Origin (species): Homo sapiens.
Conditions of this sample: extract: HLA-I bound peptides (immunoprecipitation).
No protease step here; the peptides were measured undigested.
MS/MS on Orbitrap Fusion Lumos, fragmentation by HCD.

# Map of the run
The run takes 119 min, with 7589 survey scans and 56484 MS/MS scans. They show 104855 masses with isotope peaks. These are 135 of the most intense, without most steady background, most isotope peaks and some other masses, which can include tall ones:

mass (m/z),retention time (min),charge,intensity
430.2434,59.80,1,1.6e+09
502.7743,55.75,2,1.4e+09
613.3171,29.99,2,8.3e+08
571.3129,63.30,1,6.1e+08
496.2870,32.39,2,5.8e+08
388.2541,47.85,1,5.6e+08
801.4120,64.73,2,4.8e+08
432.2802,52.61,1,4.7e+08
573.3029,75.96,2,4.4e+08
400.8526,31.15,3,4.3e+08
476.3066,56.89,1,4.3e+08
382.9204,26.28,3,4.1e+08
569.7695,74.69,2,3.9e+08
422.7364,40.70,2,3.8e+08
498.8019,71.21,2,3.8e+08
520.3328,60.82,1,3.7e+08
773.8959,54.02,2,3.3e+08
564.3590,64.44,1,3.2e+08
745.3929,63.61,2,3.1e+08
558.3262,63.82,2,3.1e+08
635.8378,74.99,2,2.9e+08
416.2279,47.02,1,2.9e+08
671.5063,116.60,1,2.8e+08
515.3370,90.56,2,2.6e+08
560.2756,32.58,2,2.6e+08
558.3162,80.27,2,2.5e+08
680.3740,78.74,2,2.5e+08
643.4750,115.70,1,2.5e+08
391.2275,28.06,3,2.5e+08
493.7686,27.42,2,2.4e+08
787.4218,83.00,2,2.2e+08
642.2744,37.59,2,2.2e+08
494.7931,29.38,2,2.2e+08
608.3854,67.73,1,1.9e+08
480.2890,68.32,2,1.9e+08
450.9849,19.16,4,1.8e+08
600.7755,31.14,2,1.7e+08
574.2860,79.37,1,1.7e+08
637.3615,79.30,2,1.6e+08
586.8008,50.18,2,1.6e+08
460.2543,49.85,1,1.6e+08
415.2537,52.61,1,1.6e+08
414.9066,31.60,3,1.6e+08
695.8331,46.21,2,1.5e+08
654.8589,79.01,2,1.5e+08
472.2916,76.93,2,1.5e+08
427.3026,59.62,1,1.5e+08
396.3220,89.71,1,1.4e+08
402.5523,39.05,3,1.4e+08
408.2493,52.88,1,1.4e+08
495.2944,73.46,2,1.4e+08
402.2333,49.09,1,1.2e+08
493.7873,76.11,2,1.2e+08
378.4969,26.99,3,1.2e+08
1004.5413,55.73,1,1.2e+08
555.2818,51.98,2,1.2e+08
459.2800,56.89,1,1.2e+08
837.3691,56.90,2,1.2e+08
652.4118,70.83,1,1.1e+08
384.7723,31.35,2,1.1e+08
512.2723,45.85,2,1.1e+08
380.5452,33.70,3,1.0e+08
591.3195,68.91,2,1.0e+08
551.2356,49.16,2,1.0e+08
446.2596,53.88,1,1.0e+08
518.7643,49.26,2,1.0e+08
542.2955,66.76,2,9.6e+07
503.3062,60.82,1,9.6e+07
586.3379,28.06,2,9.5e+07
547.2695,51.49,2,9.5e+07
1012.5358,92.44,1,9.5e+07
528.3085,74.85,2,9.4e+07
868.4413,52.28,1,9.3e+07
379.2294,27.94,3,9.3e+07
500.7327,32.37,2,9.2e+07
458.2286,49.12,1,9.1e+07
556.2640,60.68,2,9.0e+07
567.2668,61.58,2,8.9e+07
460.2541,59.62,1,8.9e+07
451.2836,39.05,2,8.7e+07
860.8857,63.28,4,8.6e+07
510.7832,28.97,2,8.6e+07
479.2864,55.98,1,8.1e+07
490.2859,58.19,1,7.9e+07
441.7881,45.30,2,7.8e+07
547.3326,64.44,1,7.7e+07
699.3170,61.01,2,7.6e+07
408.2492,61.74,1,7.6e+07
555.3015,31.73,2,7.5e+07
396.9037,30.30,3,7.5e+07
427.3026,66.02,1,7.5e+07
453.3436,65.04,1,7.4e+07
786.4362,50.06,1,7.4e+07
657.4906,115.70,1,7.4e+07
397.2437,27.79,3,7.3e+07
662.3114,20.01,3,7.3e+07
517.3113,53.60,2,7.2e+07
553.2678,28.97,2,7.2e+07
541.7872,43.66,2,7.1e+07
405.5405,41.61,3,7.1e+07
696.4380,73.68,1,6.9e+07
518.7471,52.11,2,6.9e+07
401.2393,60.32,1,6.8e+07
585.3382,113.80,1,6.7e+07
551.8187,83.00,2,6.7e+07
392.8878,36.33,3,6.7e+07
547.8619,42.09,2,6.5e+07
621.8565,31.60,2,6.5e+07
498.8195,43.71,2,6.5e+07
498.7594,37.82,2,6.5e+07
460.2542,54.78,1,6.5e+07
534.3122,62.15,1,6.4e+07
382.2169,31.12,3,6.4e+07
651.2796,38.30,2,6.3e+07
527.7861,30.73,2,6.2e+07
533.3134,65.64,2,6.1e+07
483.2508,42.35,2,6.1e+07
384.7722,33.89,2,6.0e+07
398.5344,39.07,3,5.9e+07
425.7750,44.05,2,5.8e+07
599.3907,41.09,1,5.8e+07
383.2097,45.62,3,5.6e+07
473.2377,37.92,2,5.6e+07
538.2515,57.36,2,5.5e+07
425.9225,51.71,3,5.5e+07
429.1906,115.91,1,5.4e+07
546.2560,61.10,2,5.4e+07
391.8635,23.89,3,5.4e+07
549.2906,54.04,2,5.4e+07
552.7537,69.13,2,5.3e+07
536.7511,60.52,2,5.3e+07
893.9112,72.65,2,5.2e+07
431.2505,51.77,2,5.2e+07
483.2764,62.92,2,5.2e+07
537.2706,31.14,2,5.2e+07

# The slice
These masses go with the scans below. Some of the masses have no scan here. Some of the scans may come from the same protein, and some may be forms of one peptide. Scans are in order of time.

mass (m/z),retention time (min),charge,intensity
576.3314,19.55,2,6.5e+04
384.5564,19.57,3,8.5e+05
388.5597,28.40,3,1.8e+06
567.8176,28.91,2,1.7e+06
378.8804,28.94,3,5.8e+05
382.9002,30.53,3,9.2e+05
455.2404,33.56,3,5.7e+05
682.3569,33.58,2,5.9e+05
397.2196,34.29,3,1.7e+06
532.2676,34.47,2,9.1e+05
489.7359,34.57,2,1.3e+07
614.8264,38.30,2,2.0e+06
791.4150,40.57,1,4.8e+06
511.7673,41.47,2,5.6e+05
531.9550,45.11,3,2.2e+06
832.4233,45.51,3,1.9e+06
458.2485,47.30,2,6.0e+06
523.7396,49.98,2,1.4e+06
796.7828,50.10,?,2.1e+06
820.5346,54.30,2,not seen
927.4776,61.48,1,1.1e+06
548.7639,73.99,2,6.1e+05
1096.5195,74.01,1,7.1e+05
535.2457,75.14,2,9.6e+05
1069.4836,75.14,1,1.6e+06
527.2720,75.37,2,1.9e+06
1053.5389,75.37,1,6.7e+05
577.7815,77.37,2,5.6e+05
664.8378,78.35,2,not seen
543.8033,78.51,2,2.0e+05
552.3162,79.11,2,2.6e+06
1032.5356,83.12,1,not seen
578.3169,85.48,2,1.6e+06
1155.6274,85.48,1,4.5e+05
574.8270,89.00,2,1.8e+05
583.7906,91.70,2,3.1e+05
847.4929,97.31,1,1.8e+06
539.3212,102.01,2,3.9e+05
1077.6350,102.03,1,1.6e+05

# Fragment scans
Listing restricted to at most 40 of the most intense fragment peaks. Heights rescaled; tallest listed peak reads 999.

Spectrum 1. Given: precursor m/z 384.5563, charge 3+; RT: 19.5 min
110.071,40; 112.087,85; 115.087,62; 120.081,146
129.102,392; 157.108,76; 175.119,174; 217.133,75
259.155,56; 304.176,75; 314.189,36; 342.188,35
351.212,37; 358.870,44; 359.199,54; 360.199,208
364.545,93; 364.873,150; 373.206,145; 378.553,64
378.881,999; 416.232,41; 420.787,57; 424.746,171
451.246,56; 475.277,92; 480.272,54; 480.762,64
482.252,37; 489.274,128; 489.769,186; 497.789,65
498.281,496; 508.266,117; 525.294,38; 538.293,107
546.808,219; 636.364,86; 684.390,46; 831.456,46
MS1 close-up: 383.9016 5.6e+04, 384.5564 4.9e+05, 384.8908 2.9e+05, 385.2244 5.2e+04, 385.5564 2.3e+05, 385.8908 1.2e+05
Annotation:
175.119: y1
360.199: y3
351.212: y6++
424.746: y7++
498.281: y8++
304.176: b2
451.246: b3
508.266: b4
636.364: b5
489.274: b8++
157.108: y1-H2O
342.188: y3-H2O
314.189: y5-NH3++
684.390: y6-NH3
831.456: y7-NH3
489.769: y8-NH3++
480.272: b8-H2O++
480.762: b8-NH3++
378.553: parent-H2O+++
378.881: parent-NH3+++
112.087: immonium R-NH3
120.081: immonium F
Proposed peptides:
* RFFGKRGQR | 99%
From: Calcium uptake protein 2, mitochondrial (MICU2, Q8IYU8)

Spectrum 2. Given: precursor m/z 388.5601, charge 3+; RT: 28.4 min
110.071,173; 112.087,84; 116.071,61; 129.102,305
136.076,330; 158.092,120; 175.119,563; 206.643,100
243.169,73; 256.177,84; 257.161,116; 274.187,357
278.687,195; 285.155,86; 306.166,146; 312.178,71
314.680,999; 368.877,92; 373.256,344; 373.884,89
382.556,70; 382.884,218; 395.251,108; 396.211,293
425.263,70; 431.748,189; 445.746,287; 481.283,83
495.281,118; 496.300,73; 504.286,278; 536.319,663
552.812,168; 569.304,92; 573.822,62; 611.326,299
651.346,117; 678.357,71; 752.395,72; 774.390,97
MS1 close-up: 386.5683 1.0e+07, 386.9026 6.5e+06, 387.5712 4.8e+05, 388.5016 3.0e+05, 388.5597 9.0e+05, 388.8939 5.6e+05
Annotation:
175.119: y1
274.187: y2
373.256: y3
536.319: y4
651.346: y5
752.395: y6
504.286: y8++
256.177: b2
206.643: b3++
314.680: b5++
396.211: b6++
445.746: b7++
495.281: b8++
158.092: y1-NH3
257.161: y2-NH3
395.251: b3-NH3
496.300: b4-NH3
611.326: b5-NH3
306.166: b5-NH3++
774.390: b6-NH3
382.556: parent-H2O+++
382.884: parent-NH3+++
112.087: immonium R-NH3
136.076: immonium Y
Proposed peptides:
* RVRTDYVVR | 99%
From: Nuclear factor related to kappa-B-binding protein (NFRKB, Q6P4R8)

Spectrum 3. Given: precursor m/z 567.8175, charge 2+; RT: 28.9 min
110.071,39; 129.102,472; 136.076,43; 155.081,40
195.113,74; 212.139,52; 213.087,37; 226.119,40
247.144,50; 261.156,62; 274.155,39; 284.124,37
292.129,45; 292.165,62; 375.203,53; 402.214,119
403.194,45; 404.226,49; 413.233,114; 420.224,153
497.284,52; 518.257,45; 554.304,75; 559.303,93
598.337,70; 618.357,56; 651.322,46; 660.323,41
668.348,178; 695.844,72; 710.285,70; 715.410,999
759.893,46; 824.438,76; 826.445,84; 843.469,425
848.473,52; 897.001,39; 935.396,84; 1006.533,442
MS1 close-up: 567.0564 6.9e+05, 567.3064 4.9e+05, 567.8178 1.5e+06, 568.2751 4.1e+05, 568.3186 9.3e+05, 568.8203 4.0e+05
Annotation:
404.226: y3
618.357: y5
715.410: y6
843.469: y7
1006.533: y8
292.165: b2
420.224: b3
826.445: y7-NH3
413.233: y7-H2O++
274.155: b2-H2O
402.214: b3-H2O
403.194: b3-NH3
559.303: parent-NH3++
226.119: int. QP
292.129: int. YQ
136.076: immonium Y
Proposed peptides:
* KYQPTIQTR | 99%
From: PAN2-PAN3 deadenylation complex catalytic subunit PAN2 (PAN2, Q504Q3)

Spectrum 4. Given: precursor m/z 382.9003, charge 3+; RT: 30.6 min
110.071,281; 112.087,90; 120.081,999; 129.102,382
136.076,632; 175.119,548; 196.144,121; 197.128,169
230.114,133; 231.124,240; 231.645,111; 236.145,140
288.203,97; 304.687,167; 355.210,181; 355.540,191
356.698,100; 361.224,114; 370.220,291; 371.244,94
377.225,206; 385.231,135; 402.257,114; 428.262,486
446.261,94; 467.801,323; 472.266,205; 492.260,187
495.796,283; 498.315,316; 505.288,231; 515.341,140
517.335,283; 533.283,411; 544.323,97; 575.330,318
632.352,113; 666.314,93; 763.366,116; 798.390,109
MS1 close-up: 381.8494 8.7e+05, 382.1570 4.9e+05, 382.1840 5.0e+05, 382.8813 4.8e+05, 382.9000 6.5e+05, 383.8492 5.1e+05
Annotation:
175.119: y1
402.257: y3
515.341: y4
446.261: y7++
495.796: y8++
370.220: b3
533.283: b4
632.352: b5
385.231: y3-NH3
498.315: y4-NH3
120.081: b2-NH3++
505.288: a4
377.225: parent-NH3+++
112.087: immonium R-NH3
136.076: immonium Y
Proposed peptides:
* RVNYVLARR | 99%
From: RNA helicase aquarius (AQR, O60306)

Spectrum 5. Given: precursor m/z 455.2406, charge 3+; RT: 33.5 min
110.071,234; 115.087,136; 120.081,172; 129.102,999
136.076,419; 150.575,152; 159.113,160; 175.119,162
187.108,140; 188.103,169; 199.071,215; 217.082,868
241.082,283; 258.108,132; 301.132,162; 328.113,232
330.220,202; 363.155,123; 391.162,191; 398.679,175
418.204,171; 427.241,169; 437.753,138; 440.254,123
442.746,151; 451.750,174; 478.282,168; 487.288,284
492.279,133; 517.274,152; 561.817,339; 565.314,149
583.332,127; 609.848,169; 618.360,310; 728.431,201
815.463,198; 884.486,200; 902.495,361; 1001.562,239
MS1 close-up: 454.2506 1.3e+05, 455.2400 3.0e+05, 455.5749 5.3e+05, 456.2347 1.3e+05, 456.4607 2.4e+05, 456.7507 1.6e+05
Annotation:
363.155: y3
728.431: b7
815.463: b8
902.495: b9
451.750: b9++
1001.562: b10
565.314: b11++
217.082: y2-H2O
884.486: b9-H2O
442.746: b9-H2O++
492.279: b10-H2O++
Proposed peptides:
* KTAKDALSSVQES | 90%
From: Apolipoprotein C-III (APOC3, P02656)

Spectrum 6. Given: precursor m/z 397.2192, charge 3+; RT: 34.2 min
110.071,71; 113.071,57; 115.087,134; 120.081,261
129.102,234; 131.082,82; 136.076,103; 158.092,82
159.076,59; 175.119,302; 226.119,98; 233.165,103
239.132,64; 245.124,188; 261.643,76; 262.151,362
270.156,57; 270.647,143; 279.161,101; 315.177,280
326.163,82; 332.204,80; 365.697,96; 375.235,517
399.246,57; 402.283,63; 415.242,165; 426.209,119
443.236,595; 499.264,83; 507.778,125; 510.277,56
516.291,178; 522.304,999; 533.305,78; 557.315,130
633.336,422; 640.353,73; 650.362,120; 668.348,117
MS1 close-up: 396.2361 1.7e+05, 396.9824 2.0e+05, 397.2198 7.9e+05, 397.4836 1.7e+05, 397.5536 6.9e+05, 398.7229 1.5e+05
Annotation:
175.119: y1
262.151: y2
375.235: y3
522.304: y4
650.362: y5
516.291: y8++
159.076: b2
315.177: b3
158.092: b3++
443.236: b4
270.647: b5++
668.348: b6
245.124: y2-NH3
633.336: y5-NH3
365.697: y6-NH3++
507.778: y8-NH3++
426.209: b4-NH3
261.643: b5-H2O++
326.163: b6-NH3++
499.264: b9-H2O++
131.082: a2
415.242: a4
640.353: a6
226.119: int. QP
510.277: int. RQPQ
120.081: immonium F
Proposed peptides:
* GTRQPQFISR | 99%
From: Vitronectin (VTN, P04004)

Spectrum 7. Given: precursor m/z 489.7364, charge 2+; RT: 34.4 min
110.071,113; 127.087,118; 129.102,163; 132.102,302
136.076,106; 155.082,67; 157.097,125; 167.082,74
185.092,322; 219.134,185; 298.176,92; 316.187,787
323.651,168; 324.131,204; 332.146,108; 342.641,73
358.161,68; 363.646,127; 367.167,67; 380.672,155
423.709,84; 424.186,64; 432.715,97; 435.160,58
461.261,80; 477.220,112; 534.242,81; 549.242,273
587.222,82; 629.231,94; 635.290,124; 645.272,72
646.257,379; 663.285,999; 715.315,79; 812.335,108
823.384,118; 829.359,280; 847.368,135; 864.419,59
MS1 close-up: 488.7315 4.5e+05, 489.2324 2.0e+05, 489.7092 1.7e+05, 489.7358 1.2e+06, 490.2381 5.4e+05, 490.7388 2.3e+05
Annotation:
132.102: y1
219.134: y2
316.187: y3
864.419: y8
432.715: y8++
477.220: b4
534.242: b5
663.285: b6
332.146: b6++
380.672: b7++
847.368: b8
424.186: b8++
298.176: y3-H2O
423.709: y8-H2O++
645.272: b6-H2O
646.257: b6-NH3
829.359: b8-H2O
635.290: a6
157.097: int. PS-CO
167.082: int. PS-H2O
185.092: int. PS
324.131: int. HGE
549.242: int. PQHGE
110.071: immonium H
Proposed peptides:
* NPQHGEPSL | 99%
From: Hepatocyte growth factor-like protein (MST1, P26927)

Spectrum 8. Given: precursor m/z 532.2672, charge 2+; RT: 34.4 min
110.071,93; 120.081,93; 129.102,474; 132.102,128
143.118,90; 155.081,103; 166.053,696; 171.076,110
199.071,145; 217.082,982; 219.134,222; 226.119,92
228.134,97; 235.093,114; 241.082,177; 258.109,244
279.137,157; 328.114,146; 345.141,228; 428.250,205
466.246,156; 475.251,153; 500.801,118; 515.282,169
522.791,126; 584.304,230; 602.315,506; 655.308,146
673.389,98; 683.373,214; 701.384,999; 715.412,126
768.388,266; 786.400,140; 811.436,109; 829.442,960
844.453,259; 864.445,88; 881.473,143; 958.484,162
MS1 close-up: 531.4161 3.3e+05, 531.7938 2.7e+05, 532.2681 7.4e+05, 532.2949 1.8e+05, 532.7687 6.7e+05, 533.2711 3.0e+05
Compared with scan 5, this peptide measures about 300.18 Da lighter. Moved by the same mass: scan 5's b7 to 428.250 (b4 here), b8 to 515.282 (b5 here), b9 to 602.315 (b6 here), b10 to 701.384 (b7 here).
Annotation:
235.093: y2
428.250: b4
515.282: b5
602.315: b6
701.384: b7
829.442: b8
958.484: b9
217.082: y2-H2O
345.141: y3-H2O
226.119: b2-H2O
584.304: b6-H2O
683.373: b7-H2O
811.436: b8-H2O
673.389: a7
228.134: int. VQ
258.109: int. QE
Proposed peptides:
* KDALSSVQES | 99%
From: Apolipoprotein C-III (APOC3, P02656)

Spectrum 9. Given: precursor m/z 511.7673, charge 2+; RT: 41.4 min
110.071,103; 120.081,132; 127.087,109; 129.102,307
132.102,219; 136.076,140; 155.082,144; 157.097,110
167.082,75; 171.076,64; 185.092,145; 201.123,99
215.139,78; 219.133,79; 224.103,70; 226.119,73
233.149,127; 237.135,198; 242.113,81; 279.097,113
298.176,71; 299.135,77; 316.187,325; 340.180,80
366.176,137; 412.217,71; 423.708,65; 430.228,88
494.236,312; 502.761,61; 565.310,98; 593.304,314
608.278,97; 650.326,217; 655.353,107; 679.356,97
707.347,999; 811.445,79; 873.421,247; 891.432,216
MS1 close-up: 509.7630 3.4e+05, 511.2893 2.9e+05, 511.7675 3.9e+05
Annotation:
132.102: y1
219.133: y2
316.187: y3
430.228: y5
237.135: b2
366.176: b3
494.236: b4
593.304: b5
650.326: b6
707.347: b7
891.432: b9
201.123: y2-H2O
298.176: y3-H2O
412.217: y5-H2O
873.421: b9-H2O
565.310: a5
679.356: a7
502.761: parent-H2O++
127.087: int. GP-CO
129.102: int. VG-CO
155.082: int. GP
157.097: int. VG
167.082: int. PS-H2O
185.092: int. PS
224.103: int. GPS-H2O
242.113: int. GPS
299.135: int. GGPS
110.071: immonium H
Proposed peptides:
* VHEQVGGPSL | 99%
From: Vitronectin (VTN, P04004)

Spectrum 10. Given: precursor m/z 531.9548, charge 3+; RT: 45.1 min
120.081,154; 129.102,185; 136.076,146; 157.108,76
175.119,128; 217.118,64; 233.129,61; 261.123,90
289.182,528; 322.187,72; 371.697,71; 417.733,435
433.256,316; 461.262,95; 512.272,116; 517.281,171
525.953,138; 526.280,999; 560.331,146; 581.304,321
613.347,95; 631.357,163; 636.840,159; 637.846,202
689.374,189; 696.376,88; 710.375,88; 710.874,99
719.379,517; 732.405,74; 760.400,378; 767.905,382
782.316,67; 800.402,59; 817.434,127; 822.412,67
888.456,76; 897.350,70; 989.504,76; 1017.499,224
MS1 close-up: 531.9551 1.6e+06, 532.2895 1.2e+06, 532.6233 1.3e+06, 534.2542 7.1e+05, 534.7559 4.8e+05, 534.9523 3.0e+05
Annotation:
175.119: y1
322.187: y2
289.182: y4++
417.733: y6++
581.304: y9++
637.846: y10++
719.379: y11++
433.256: b3
631.357: b5
760.400: b6
888.456: b7
1017.499: b8
636.840: b10++
710.375: b11++
157.108: y1-H2O
461.262: y3-NH3
560.331: y4-NH3
689.374: y5-NH3
817.434: y6-NH3
613.347: b5-H2O
371.697: b6-H2O++
732.405: a6
989.504: a8
525.953: parent-H2O+++
526.280: parent-NH3+++
120.081: immonium F
136.076: immonium Y
710.874: b11++ 13C
Proposed peptides:
* RYLPTEQEVRFR | 99%
From: FAD-dependent oxidoreductase domain-containing protein 2 (FOXRED2, Q8IWF2)

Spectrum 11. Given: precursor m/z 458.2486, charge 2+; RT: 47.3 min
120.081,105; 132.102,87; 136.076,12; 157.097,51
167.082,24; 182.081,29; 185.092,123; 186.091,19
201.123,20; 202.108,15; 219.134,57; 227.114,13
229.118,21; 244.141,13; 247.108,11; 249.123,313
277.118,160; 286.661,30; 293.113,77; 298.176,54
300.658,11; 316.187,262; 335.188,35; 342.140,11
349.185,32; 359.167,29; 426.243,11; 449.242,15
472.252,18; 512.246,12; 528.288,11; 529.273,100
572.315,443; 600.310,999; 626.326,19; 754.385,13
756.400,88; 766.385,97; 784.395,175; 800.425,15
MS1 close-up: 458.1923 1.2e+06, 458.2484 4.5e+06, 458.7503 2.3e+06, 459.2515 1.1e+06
Annotation:
132.102: y1
219.134: y2
316.187: y3
244.141: b2
359.167: b3
472.252: b4
529.273: b5
600.310: b6
300.658: b6++
349.185: b7++
784.395: b8
201.123: y2-H2O
298.176: y3-H2O
227.114: b2-NH3
342.140: b3-NH3
512.246: b5-NH3
766.385: b8-H2O
572.315: a6
756.400: a8
449.242: parent-H2O++
157.097: int. PS-CO
167.082: int. PS-H2O
185.092: int. PS
229.118: int. DL
Proposed peptides:
* SRDLGAPSL | 99%
From: Macrophage-expressed gene 1 protein (MPEG1, Q2M385)

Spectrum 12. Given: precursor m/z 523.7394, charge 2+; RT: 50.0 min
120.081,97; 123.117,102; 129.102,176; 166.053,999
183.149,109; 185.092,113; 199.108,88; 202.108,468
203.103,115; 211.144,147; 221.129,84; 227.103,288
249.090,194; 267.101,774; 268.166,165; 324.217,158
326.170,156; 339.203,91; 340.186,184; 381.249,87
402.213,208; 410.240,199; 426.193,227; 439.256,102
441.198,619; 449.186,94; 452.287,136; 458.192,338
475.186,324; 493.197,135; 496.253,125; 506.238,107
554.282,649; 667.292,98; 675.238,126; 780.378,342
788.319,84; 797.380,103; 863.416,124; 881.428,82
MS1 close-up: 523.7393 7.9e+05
Annotation:
166.053: y1
267.101: y2
493.197: y4
211.144: b2
340.186: b3
439.256: b4
554.282: b5
780.378: b7
881.428: b8
203.103: y2-CH4SO
249.090: y2-H2O
475.186: y4-H2O
863.416: b8-H2O
183.149: a2
199.108: int. PE-CO
227.103: int. PE
326.170: int. PEV
441.198: int. PEVD
667.292: int. PEVDPE
Proposed peptides:
* LPEVDPETM(+15.99) | 99%
From: Dihydropyrimidine dehydrogenase [NADP(+)] (DPYD, Q12882)

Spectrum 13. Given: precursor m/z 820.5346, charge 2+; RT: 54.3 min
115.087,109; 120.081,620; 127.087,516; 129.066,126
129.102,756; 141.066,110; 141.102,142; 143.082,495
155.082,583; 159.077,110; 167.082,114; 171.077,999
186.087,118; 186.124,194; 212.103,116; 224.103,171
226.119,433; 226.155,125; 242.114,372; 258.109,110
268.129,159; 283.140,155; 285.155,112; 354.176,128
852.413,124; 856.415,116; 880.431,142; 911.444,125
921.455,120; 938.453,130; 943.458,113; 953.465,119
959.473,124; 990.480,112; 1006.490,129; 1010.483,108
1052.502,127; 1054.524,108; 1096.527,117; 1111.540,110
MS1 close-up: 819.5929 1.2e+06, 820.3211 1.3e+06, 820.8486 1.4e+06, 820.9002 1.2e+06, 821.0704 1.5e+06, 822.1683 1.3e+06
Annotation: -
Proposed peptides: no reliable match

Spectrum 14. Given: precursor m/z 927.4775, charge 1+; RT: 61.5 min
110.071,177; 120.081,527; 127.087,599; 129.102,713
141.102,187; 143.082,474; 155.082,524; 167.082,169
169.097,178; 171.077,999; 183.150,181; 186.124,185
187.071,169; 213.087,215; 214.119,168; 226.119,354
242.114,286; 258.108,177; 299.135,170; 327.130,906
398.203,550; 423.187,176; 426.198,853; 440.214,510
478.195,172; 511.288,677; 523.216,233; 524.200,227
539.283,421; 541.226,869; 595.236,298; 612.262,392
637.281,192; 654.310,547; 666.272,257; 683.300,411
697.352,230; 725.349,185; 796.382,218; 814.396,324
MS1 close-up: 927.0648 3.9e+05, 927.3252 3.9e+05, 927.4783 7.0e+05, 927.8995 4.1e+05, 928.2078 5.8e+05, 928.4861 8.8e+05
Annotation:
814.396: y8
440.214: b4
539.283: b5
654.310: b6
725.349: b7
796.382: b8
423.187: b4-NH3
637.281: b6-NH3
183.150: a2
511.288: a5
697.352: a7
Proposed peptides:
* IPDNVDAAL | 99%
From: Vitronectin (VTN, P04004)

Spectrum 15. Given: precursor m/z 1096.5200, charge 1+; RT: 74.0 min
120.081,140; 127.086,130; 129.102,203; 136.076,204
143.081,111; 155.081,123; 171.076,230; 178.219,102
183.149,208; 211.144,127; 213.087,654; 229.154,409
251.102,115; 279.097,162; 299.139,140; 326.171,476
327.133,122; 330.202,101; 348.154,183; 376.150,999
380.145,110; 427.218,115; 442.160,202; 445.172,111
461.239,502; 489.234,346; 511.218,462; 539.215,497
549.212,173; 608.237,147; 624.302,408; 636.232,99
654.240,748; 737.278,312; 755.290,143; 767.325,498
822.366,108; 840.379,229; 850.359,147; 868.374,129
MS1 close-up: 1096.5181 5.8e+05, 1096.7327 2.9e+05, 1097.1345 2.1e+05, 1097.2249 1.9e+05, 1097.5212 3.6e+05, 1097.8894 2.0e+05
Annotation:
229.154: y2
330.202: y3
211.144: b2
326.171: b3
489.234: b4
767.325: b6
868.374: b7
427.218: y4-H2O
850.359: b7-H2O
183.149: a2
461.239: a4
840.379: a7
376.150: int. PDY
380.145: int. YDT
442.160: int. DYY
539.215: int. PDYY
654.240: int. PDYYD
755.290: int. PDYYDT
136.076: immonium Y
Proposed peptides:
* LPDYYDTPL | 99%
From: PH domain leucine-rich repeat-containing protein phosphatase 1 (PHLPP1, O60346)

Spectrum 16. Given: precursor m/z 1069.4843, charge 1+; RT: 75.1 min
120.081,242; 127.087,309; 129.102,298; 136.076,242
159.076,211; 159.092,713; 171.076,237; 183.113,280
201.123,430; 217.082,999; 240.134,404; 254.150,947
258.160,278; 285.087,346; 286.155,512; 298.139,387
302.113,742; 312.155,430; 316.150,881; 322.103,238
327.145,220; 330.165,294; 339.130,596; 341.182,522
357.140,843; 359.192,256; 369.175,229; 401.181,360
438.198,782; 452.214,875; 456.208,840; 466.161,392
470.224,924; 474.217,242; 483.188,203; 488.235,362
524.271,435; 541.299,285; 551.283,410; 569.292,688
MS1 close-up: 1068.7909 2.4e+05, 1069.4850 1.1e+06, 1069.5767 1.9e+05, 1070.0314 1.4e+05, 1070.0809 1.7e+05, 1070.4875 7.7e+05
Annotation:
483.188: y3
159.076: b2
359.192: b4
488.235: b5
341.182: b4-H2O
470.224: b5-H2O
569.292: b6-H2O
298.139: int. SEV-H2O
312.155: int. ISE-H2O
316.150: int. SEV
330.165: int. ISE
401.181: int. VWD
136.076: immonium Y
159.092: immonium W
Proposed peptides:
* GTISEVWDY | 99%
From: Fatty acid CoA ligase Acsl3 (ACSL3, O95573)

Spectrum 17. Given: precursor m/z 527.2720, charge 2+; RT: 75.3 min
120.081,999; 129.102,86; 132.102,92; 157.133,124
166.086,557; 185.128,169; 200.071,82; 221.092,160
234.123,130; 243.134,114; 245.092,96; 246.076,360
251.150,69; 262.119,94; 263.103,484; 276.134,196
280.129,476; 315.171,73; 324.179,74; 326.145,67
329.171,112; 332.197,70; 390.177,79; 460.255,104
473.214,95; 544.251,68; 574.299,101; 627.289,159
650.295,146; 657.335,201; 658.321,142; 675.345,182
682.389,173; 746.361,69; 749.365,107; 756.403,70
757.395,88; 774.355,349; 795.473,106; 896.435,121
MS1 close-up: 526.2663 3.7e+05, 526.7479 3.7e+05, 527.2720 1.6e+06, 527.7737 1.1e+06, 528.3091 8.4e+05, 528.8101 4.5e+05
Annotation:
166.086: y1
280.129: y2
185.128: b2
332.197: b3
460.255: b4
574.299: b5
675.345: b6
262.119: y2-H2O
263.103: y2-NH3
657.335: b6-H2O
658.321: b6-NH3
756.403: b7-H2O
157.133: a2
276.134: int. FQ
390.177: int. FQN
120.081: immonium F
Proposed peptides:
* LAFQNTVNF | 99%
From: Macrophage-expressed gene 1 protein (MPEG1, Q2M385)

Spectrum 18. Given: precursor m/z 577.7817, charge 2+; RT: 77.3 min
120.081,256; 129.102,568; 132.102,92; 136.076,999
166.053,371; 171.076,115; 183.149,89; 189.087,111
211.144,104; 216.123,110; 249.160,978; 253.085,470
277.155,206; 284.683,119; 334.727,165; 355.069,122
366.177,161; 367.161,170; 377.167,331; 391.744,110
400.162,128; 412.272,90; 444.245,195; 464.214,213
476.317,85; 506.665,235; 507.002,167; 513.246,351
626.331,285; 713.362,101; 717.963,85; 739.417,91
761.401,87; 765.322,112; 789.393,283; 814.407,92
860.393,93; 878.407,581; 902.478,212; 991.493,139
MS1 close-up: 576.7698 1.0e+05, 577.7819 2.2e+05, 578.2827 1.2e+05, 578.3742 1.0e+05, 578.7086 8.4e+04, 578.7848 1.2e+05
Annotation:
166.053: y1
253.085: y2
765.322: y6
878.407: y7
991.493: y8
277.155: b2
789.393: b6
902.478: b7
189.087: y2-CH4SO
814.407: y7-CH4SO
860.393: y7-H2O
249.160: a2
761.401: a6
366.177: int. LDH
400.162: int. DHF
513.246: int. LDHF
120.081: immonium F
136.076: immonium Y
Proposed peptides:
* YLLDHFLSM(+15.99) | 99%
From: Kinesin-like protein KIF21A (KIF21A, Q7Z4S6)

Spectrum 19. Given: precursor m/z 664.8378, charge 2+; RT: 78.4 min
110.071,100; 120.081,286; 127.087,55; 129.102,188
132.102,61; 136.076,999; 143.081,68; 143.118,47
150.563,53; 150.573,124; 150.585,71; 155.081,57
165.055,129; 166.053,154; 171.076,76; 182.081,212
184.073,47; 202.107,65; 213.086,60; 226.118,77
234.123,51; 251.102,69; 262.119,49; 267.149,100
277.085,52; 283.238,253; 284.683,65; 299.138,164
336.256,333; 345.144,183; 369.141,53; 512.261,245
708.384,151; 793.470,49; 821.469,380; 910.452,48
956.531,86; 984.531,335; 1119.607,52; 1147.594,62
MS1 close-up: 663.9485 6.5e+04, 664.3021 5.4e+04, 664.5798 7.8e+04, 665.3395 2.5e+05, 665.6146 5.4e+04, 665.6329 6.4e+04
Annotation:
182.081: y1
345.144: y2
262.119: b2
512.261: b4
708.384: b6
821.469: b7
984.531: b8
1147.594: b9
234.123: a2
793.470: a7
956.531: a8
110.071: immonium H
120.081: immonium F
136.076: immonium Y
Proposed peptides:
* NFLHPVIYYY | 99%
From: FAD-dependent oxidoreductase domain-containing protein 2 (FOXRED2, Q8IWF2)

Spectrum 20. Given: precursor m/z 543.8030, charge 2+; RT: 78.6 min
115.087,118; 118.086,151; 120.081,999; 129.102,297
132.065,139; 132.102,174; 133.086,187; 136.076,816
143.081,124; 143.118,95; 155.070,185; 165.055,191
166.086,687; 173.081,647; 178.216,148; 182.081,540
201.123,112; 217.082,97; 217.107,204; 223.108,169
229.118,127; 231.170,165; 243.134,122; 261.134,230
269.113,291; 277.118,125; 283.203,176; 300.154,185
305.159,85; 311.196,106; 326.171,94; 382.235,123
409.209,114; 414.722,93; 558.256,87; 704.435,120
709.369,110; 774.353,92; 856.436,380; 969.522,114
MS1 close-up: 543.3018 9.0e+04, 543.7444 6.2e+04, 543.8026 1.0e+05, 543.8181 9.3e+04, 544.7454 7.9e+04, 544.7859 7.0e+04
Annotation:
118.086: y1
231.170: y2
143.081: b2
709.369: b6
856.436: b7
969.522: b8
115.087: a2
120.081: immonium F
136.076: immonium Y
Proposed peptides:
* AAQYKFFIV | 99%
From: Ribonuclease K6 (RNASE6, Q93091)

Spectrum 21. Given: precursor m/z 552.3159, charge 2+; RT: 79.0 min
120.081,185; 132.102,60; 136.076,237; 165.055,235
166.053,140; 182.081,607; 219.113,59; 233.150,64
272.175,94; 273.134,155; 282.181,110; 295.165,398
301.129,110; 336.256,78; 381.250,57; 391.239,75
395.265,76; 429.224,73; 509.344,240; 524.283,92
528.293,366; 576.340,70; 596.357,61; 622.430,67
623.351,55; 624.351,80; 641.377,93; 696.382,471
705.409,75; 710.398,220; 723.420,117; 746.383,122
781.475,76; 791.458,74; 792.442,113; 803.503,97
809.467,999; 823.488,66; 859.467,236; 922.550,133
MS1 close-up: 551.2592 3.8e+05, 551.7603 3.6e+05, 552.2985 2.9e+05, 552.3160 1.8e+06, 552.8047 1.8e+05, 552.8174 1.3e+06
Annotation:
182.081: y1
295.165: y2
576.340: y5
803.503: y7
301.129: b2
429.224: b3
528.293: b4
696.382: b6
809.467: b7
922.550: b8
791.458: b7-H2O
792.442: b7-NH3
273.134: a2
781.475: a7
282.181: int. PAI
381.250: int. VPAI
395.265: int. PAIL
136.076: immonium Y
Proposed peptides:
* NWKVPAILY | 99%
From: PAN2-PAN3 deadenylation complex catalytic subunit PAN2 (PAN2, Q504Q3)

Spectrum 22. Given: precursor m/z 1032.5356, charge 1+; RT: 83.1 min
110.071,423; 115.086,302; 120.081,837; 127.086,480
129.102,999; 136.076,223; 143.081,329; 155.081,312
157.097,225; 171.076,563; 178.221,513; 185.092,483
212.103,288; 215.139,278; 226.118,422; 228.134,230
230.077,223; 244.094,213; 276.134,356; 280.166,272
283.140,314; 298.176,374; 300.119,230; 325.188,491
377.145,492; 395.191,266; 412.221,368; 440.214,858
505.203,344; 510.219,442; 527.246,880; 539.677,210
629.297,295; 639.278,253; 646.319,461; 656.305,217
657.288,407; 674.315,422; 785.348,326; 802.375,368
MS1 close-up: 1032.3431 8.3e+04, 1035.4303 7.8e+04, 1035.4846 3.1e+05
Annotation:
185.092: b2
298.176: b3
412.221: b4
527.246: b5
674.315: b6
802.375: b7
395.191: b4-NH3
510.219: b5-NH3
656.305: b6-H2O
657.288: b6-NH3
785.348: b7-NH3
157.097: a2
646.319: a6
325.188: int. PLN
377.145: int. NDF
440.214: int. PLND
505.203: int. NDFQ
120.081: immonium F
Proposed peptides:
* SPLNDFQVL | 99%
From: Hepatocyte growth factor-like protein (MST1, P26927)

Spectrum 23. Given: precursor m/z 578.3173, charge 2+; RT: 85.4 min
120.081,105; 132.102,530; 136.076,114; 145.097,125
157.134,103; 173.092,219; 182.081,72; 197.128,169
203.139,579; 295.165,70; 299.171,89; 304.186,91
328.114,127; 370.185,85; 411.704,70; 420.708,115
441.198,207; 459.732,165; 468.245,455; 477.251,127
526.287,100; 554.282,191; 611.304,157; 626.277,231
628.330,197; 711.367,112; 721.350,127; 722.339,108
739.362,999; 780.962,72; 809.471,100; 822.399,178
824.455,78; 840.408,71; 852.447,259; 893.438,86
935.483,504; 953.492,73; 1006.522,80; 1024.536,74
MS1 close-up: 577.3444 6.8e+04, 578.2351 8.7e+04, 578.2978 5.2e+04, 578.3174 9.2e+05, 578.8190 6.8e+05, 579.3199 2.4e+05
Annotation:
132.102: y1
203.139: y2
304.186: y3
441.198: b4
554.282: b5
611.304: b6
739.362: b7
852.447: b8
953.492: b9
1024.536: b10
721.350: b7-H2O
722.339: b7-NH3
935.483: b9-H2O
1006.522: b10-H2O
526.287: a5
711.367: a7
824.455: a8
145.097: int. TA-CO
173.092: int. TA
299.171: int. LGQ
328.114: int. PDD
626.277: int. PDDLGQ
Proposed peptides:
* LPDDLGQLTAL | 98%
From: E3 ubiquitin-protein ligase LRSAM1 (LRSAM1, Q6UWE0)

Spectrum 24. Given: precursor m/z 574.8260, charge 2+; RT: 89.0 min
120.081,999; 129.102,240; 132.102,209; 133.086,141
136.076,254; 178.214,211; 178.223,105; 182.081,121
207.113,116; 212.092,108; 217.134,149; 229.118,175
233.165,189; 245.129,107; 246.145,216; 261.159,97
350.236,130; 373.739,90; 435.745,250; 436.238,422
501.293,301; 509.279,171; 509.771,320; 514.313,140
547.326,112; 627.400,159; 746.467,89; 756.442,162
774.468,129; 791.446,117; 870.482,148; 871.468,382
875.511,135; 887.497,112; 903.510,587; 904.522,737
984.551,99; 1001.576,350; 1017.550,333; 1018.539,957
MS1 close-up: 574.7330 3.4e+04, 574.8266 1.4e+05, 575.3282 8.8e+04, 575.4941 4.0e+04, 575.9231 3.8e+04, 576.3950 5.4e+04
Annotation:
132.102: y1
246.145: y2
791.446: y6
904.522: y7
1001.576: y8
501.293: y8++
245.129: b2
514.313: b4
627.400: b5
774.468: b6
903.510: b7
1017.550: b8
509.279: b8++
229.118: y2-NH3
887.497: y7-NH3
984.551: y8-NH3
217.134: a2
746.467: a6
875.511: a7
233.165: int. LF-CO
261.159: int. LF
756.442: int. PLRLFE
120.081: immonium F
Proposed peptides:
* FPLRLFENL | 99%
From: Macrophage-expressed gene 1 protein (MPEG1, Q2M385)

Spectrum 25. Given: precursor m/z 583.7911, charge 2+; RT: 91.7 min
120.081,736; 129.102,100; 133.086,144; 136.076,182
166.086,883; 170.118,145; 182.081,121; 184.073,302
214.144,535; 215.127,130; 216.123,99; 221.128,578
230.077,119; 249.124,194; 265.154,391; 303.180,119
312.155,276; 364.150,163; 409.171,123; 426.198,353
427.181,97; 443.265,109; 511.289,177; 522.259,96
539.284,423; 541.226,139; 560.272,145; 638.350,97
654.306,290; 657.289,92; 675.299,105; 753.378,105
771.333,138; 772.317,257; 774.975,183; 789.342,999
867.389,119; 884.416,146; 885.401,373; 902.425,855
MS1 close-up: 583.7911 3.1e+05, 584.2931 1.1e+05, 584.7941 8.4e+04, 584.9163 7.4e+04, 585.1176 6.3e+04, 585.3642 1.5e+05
Annotation:
166.086: y1
265.154: y2
249.124: b2
364.150: b3
560.272: b5
675.299: b6
789.342: b7
902.425: b8
657.289: b6-H2O
771.333: b7-H2O
772.317: b7-NH3
884.416: b8-H2O
885.401: b8-NH3
221.128: a2
230.077: int. DN
312.155: int. DPV
426.198: int. PVDN
427.181: int. DPVD
539.284: int. PVDNI
638.350: int. PVDNIV
120.081: immonium F
Proposed peptides:
* TFDPVDNIVF | 99%
From: Apolipoprotein M (APOM, O95445)

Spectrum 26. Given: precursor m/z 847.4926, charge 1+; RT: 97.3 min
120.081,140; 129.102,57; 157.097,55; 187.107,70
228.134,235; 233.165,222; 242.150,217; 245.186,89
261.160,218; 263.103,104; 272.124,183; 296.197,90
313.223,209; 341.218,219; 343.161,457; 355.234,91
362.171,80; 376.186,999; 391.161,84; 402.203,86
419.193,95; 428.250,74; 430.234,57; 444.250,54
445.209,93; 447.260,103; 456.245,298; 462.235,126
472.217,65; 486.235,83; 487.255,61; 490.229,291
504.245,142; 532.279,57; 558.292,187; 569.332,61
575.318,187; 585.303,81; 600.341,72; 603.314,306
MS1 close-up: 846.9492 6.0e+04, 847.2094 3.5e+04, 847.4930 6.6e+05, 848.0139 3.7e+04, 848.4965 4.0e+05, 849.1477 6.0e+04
Annotation:
245.186: y2
261.160: b2
376.186: b3
532.279: b5
603.314: b6
355.234: y4-H2O
569.332: y6-H2O
585.303: b6-H2O
233.165: a2
575.318: a6
228.134: int. VGA
242.150: int. GAL
272.124: int. DVG
341.218: int. VGAL
343.161: int. DVGA
362.171: int. FDV
419.193: int. FDVG
120.081: immonium F
Proposed peptides:
* IFDVGALL | 80%
From: Formin-like protein 1 (FMNL1, O95466), if the peptide is right

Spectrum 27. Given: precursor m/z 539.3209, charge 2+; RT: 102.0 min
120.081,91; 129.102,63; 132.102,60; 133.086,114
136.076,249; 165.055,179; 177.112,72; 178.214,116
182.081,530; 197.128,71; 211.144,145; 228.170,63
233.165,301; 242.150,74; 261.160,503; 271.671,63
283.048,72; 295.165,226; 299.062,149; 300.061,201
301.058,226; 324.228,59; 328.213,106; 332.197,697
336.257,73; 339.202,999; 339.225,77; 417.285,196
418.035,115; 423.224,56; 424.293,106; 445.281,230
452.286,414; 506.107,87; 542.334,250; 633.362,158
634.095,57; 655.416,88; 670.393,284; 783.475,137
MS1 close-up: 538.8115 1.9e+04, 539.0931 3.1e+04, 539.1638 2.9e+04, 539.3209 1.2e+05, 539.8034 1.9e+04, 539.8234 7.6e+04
Annotation:
182.081: y1
295.165: y2
423.224: y3
633.362: y5
261.160: b2
332.197: b3
445.281: b4
542.334: b5
655.416: b6
783.475: b7
233.165: a2
417.285: a4
211.144: int. IP
242.150: int. LQ
324.228: int. IPL
339.202: int. PLQ
452.286: int. IPLQ
120.081: immonium F
136.076: immonium Y
Proposed peptides:
* IFAIPLQIY | 99%
From: Transmembrane protein 131-like (TMEM131L, A2VDJ0)

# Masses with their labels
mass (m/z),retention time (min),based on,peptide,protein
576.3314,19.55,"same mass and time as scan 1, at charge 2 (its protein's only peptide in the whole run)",RFFGKRGQR,MICU2 (rests on one peptide)
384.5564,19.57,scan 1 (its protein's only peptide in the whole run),RFFGKRGQR,MICU2 (rests on one peptide)
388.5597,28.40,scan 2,RVRTDYVVR,NFRKB
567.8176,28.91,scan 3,KYQPTIQTR,PAN2
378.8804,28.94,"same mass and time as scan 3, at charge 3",KYQPTIQTR,PAN2
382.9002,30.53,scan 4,RVNYVLARR,AQR
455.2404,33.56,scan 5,KTAKDALSSVQES,APOC3
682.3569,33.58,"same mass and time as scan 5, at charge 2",KTAKDALSSVQES,APOC3
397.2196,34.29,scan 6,GTRQPQFISR,VTN
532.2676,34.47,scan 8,KDALSSVQES,APOC3
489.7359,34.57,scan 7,NPQHGEPSL,MST1
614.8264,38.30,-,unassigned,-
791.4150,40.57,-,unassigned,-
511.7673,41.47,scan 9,VHEQVGGPSL,VTN
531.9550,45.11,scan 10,RYLPTEQEVRFR,FOXRED2
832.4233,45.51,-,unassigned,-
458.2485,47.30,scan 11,SRDLGAPSL,MPEG1
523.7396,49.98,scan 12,LPEVDPETM(+15.99),DPYD
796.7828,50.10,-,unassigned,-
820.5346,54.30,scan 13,unassigned,-
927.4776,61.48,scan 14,IPDNVDAAL,VTN
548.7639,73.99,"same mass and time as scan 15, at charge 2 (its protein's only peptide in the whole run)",LPDYYDTPL,PHLPP1 (rests on one peptide)
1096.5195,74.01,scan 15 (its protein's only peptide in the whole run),LPDYYDTPL,PHLPP1 (rests on one peptide)
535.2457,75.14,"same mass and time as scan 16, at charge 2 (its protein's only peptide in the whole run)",GTISEVWDY,ACSL3 (rests on one peptide)
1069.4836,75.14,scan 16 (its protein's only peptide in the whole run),GTISEVWDY,ACSL3 (rests on one peptide)
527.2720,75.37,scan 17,LAFQNTVNF,MPEG1
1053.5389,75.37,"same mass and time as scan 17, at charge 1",LAFQNTVNF,MPEG1
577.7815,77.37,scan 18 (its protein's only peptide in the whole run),YLLDHFLSM(+15.99),KIF21A (rests on one peptide)
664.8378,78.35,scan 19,NFLHPVIYYY,FOXRED2
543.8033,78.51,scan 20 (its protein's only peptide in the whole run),AAQYKFFIV,RNASE6 (rests on one peptide)
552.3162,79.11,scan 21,NWKVPAILY,PAN2
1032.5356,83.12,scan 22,SPLNDFQVL,MST1
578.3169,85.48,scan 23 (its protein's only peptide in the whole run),LPDDLGQLTAL,LRSAM1 (rests on one peptide)
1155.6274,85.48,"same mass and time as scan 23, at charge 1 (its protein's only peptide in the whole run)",LPDDLGQLTAL,LRSAM1 (rests on one peptide)
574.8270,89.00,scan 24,FPLRLFENL,MPEG1
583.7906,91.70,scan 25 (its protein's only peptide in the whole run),TFDPVDNIVF,APOM (rests on one peptide)
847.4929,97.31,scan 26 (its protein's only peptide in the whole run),IFDVGALL (uncertain),"FMNL1, if the peptide is right (rests on one peptide)"
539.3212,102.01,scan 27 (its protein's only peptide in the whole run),IFAIPLQIY,TMEM131L (rests on one peptide)
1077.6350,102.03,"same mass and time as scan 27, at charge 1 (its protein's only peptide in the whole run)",IFAIPLQIY,TMEM131L (rests on one peptide)

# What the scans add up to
- Scans 3 and 21: 2 peptides of PAN2-PAN3 deadenylation complex catalytic subunit PAN2 (PAN2, Q504Q3). These scans cover residues 724-732 and 912-920 of its 1202 residues.
- Scans 5 and 8: 2 peptides of Apolipoprotein C-III (APOC3, P02656). These scans cover residues 41-53 of its 99 residues.
- Scans 6, 9 and 14: 3 peptides of Vitronectin (VTN, P04004). These scans cover residues 89-98, 250-258 and 328-337 of its 478 residues.
- Scans 7 and 22: 2 peptides of Hepatocyte growth factor-like protein (MST1, P26927). These scans cover residues 21-29 and 544-552 of its 711 residues.
- Scans 10 and 19: 2 peptides of FAD-dependent oxidoreductase domain-containing protein 2 (FOXRED2, Q8IWF2). These scans cover residues 527-548 of its 684 residues.
- Scans 11, 17 and 24: 3 peptides of Macrophage-expressed gene 1 protein (MPEG1, Q2M385). These scans cover residues 242-250, 502-510 and 546-554 of its 716 residues.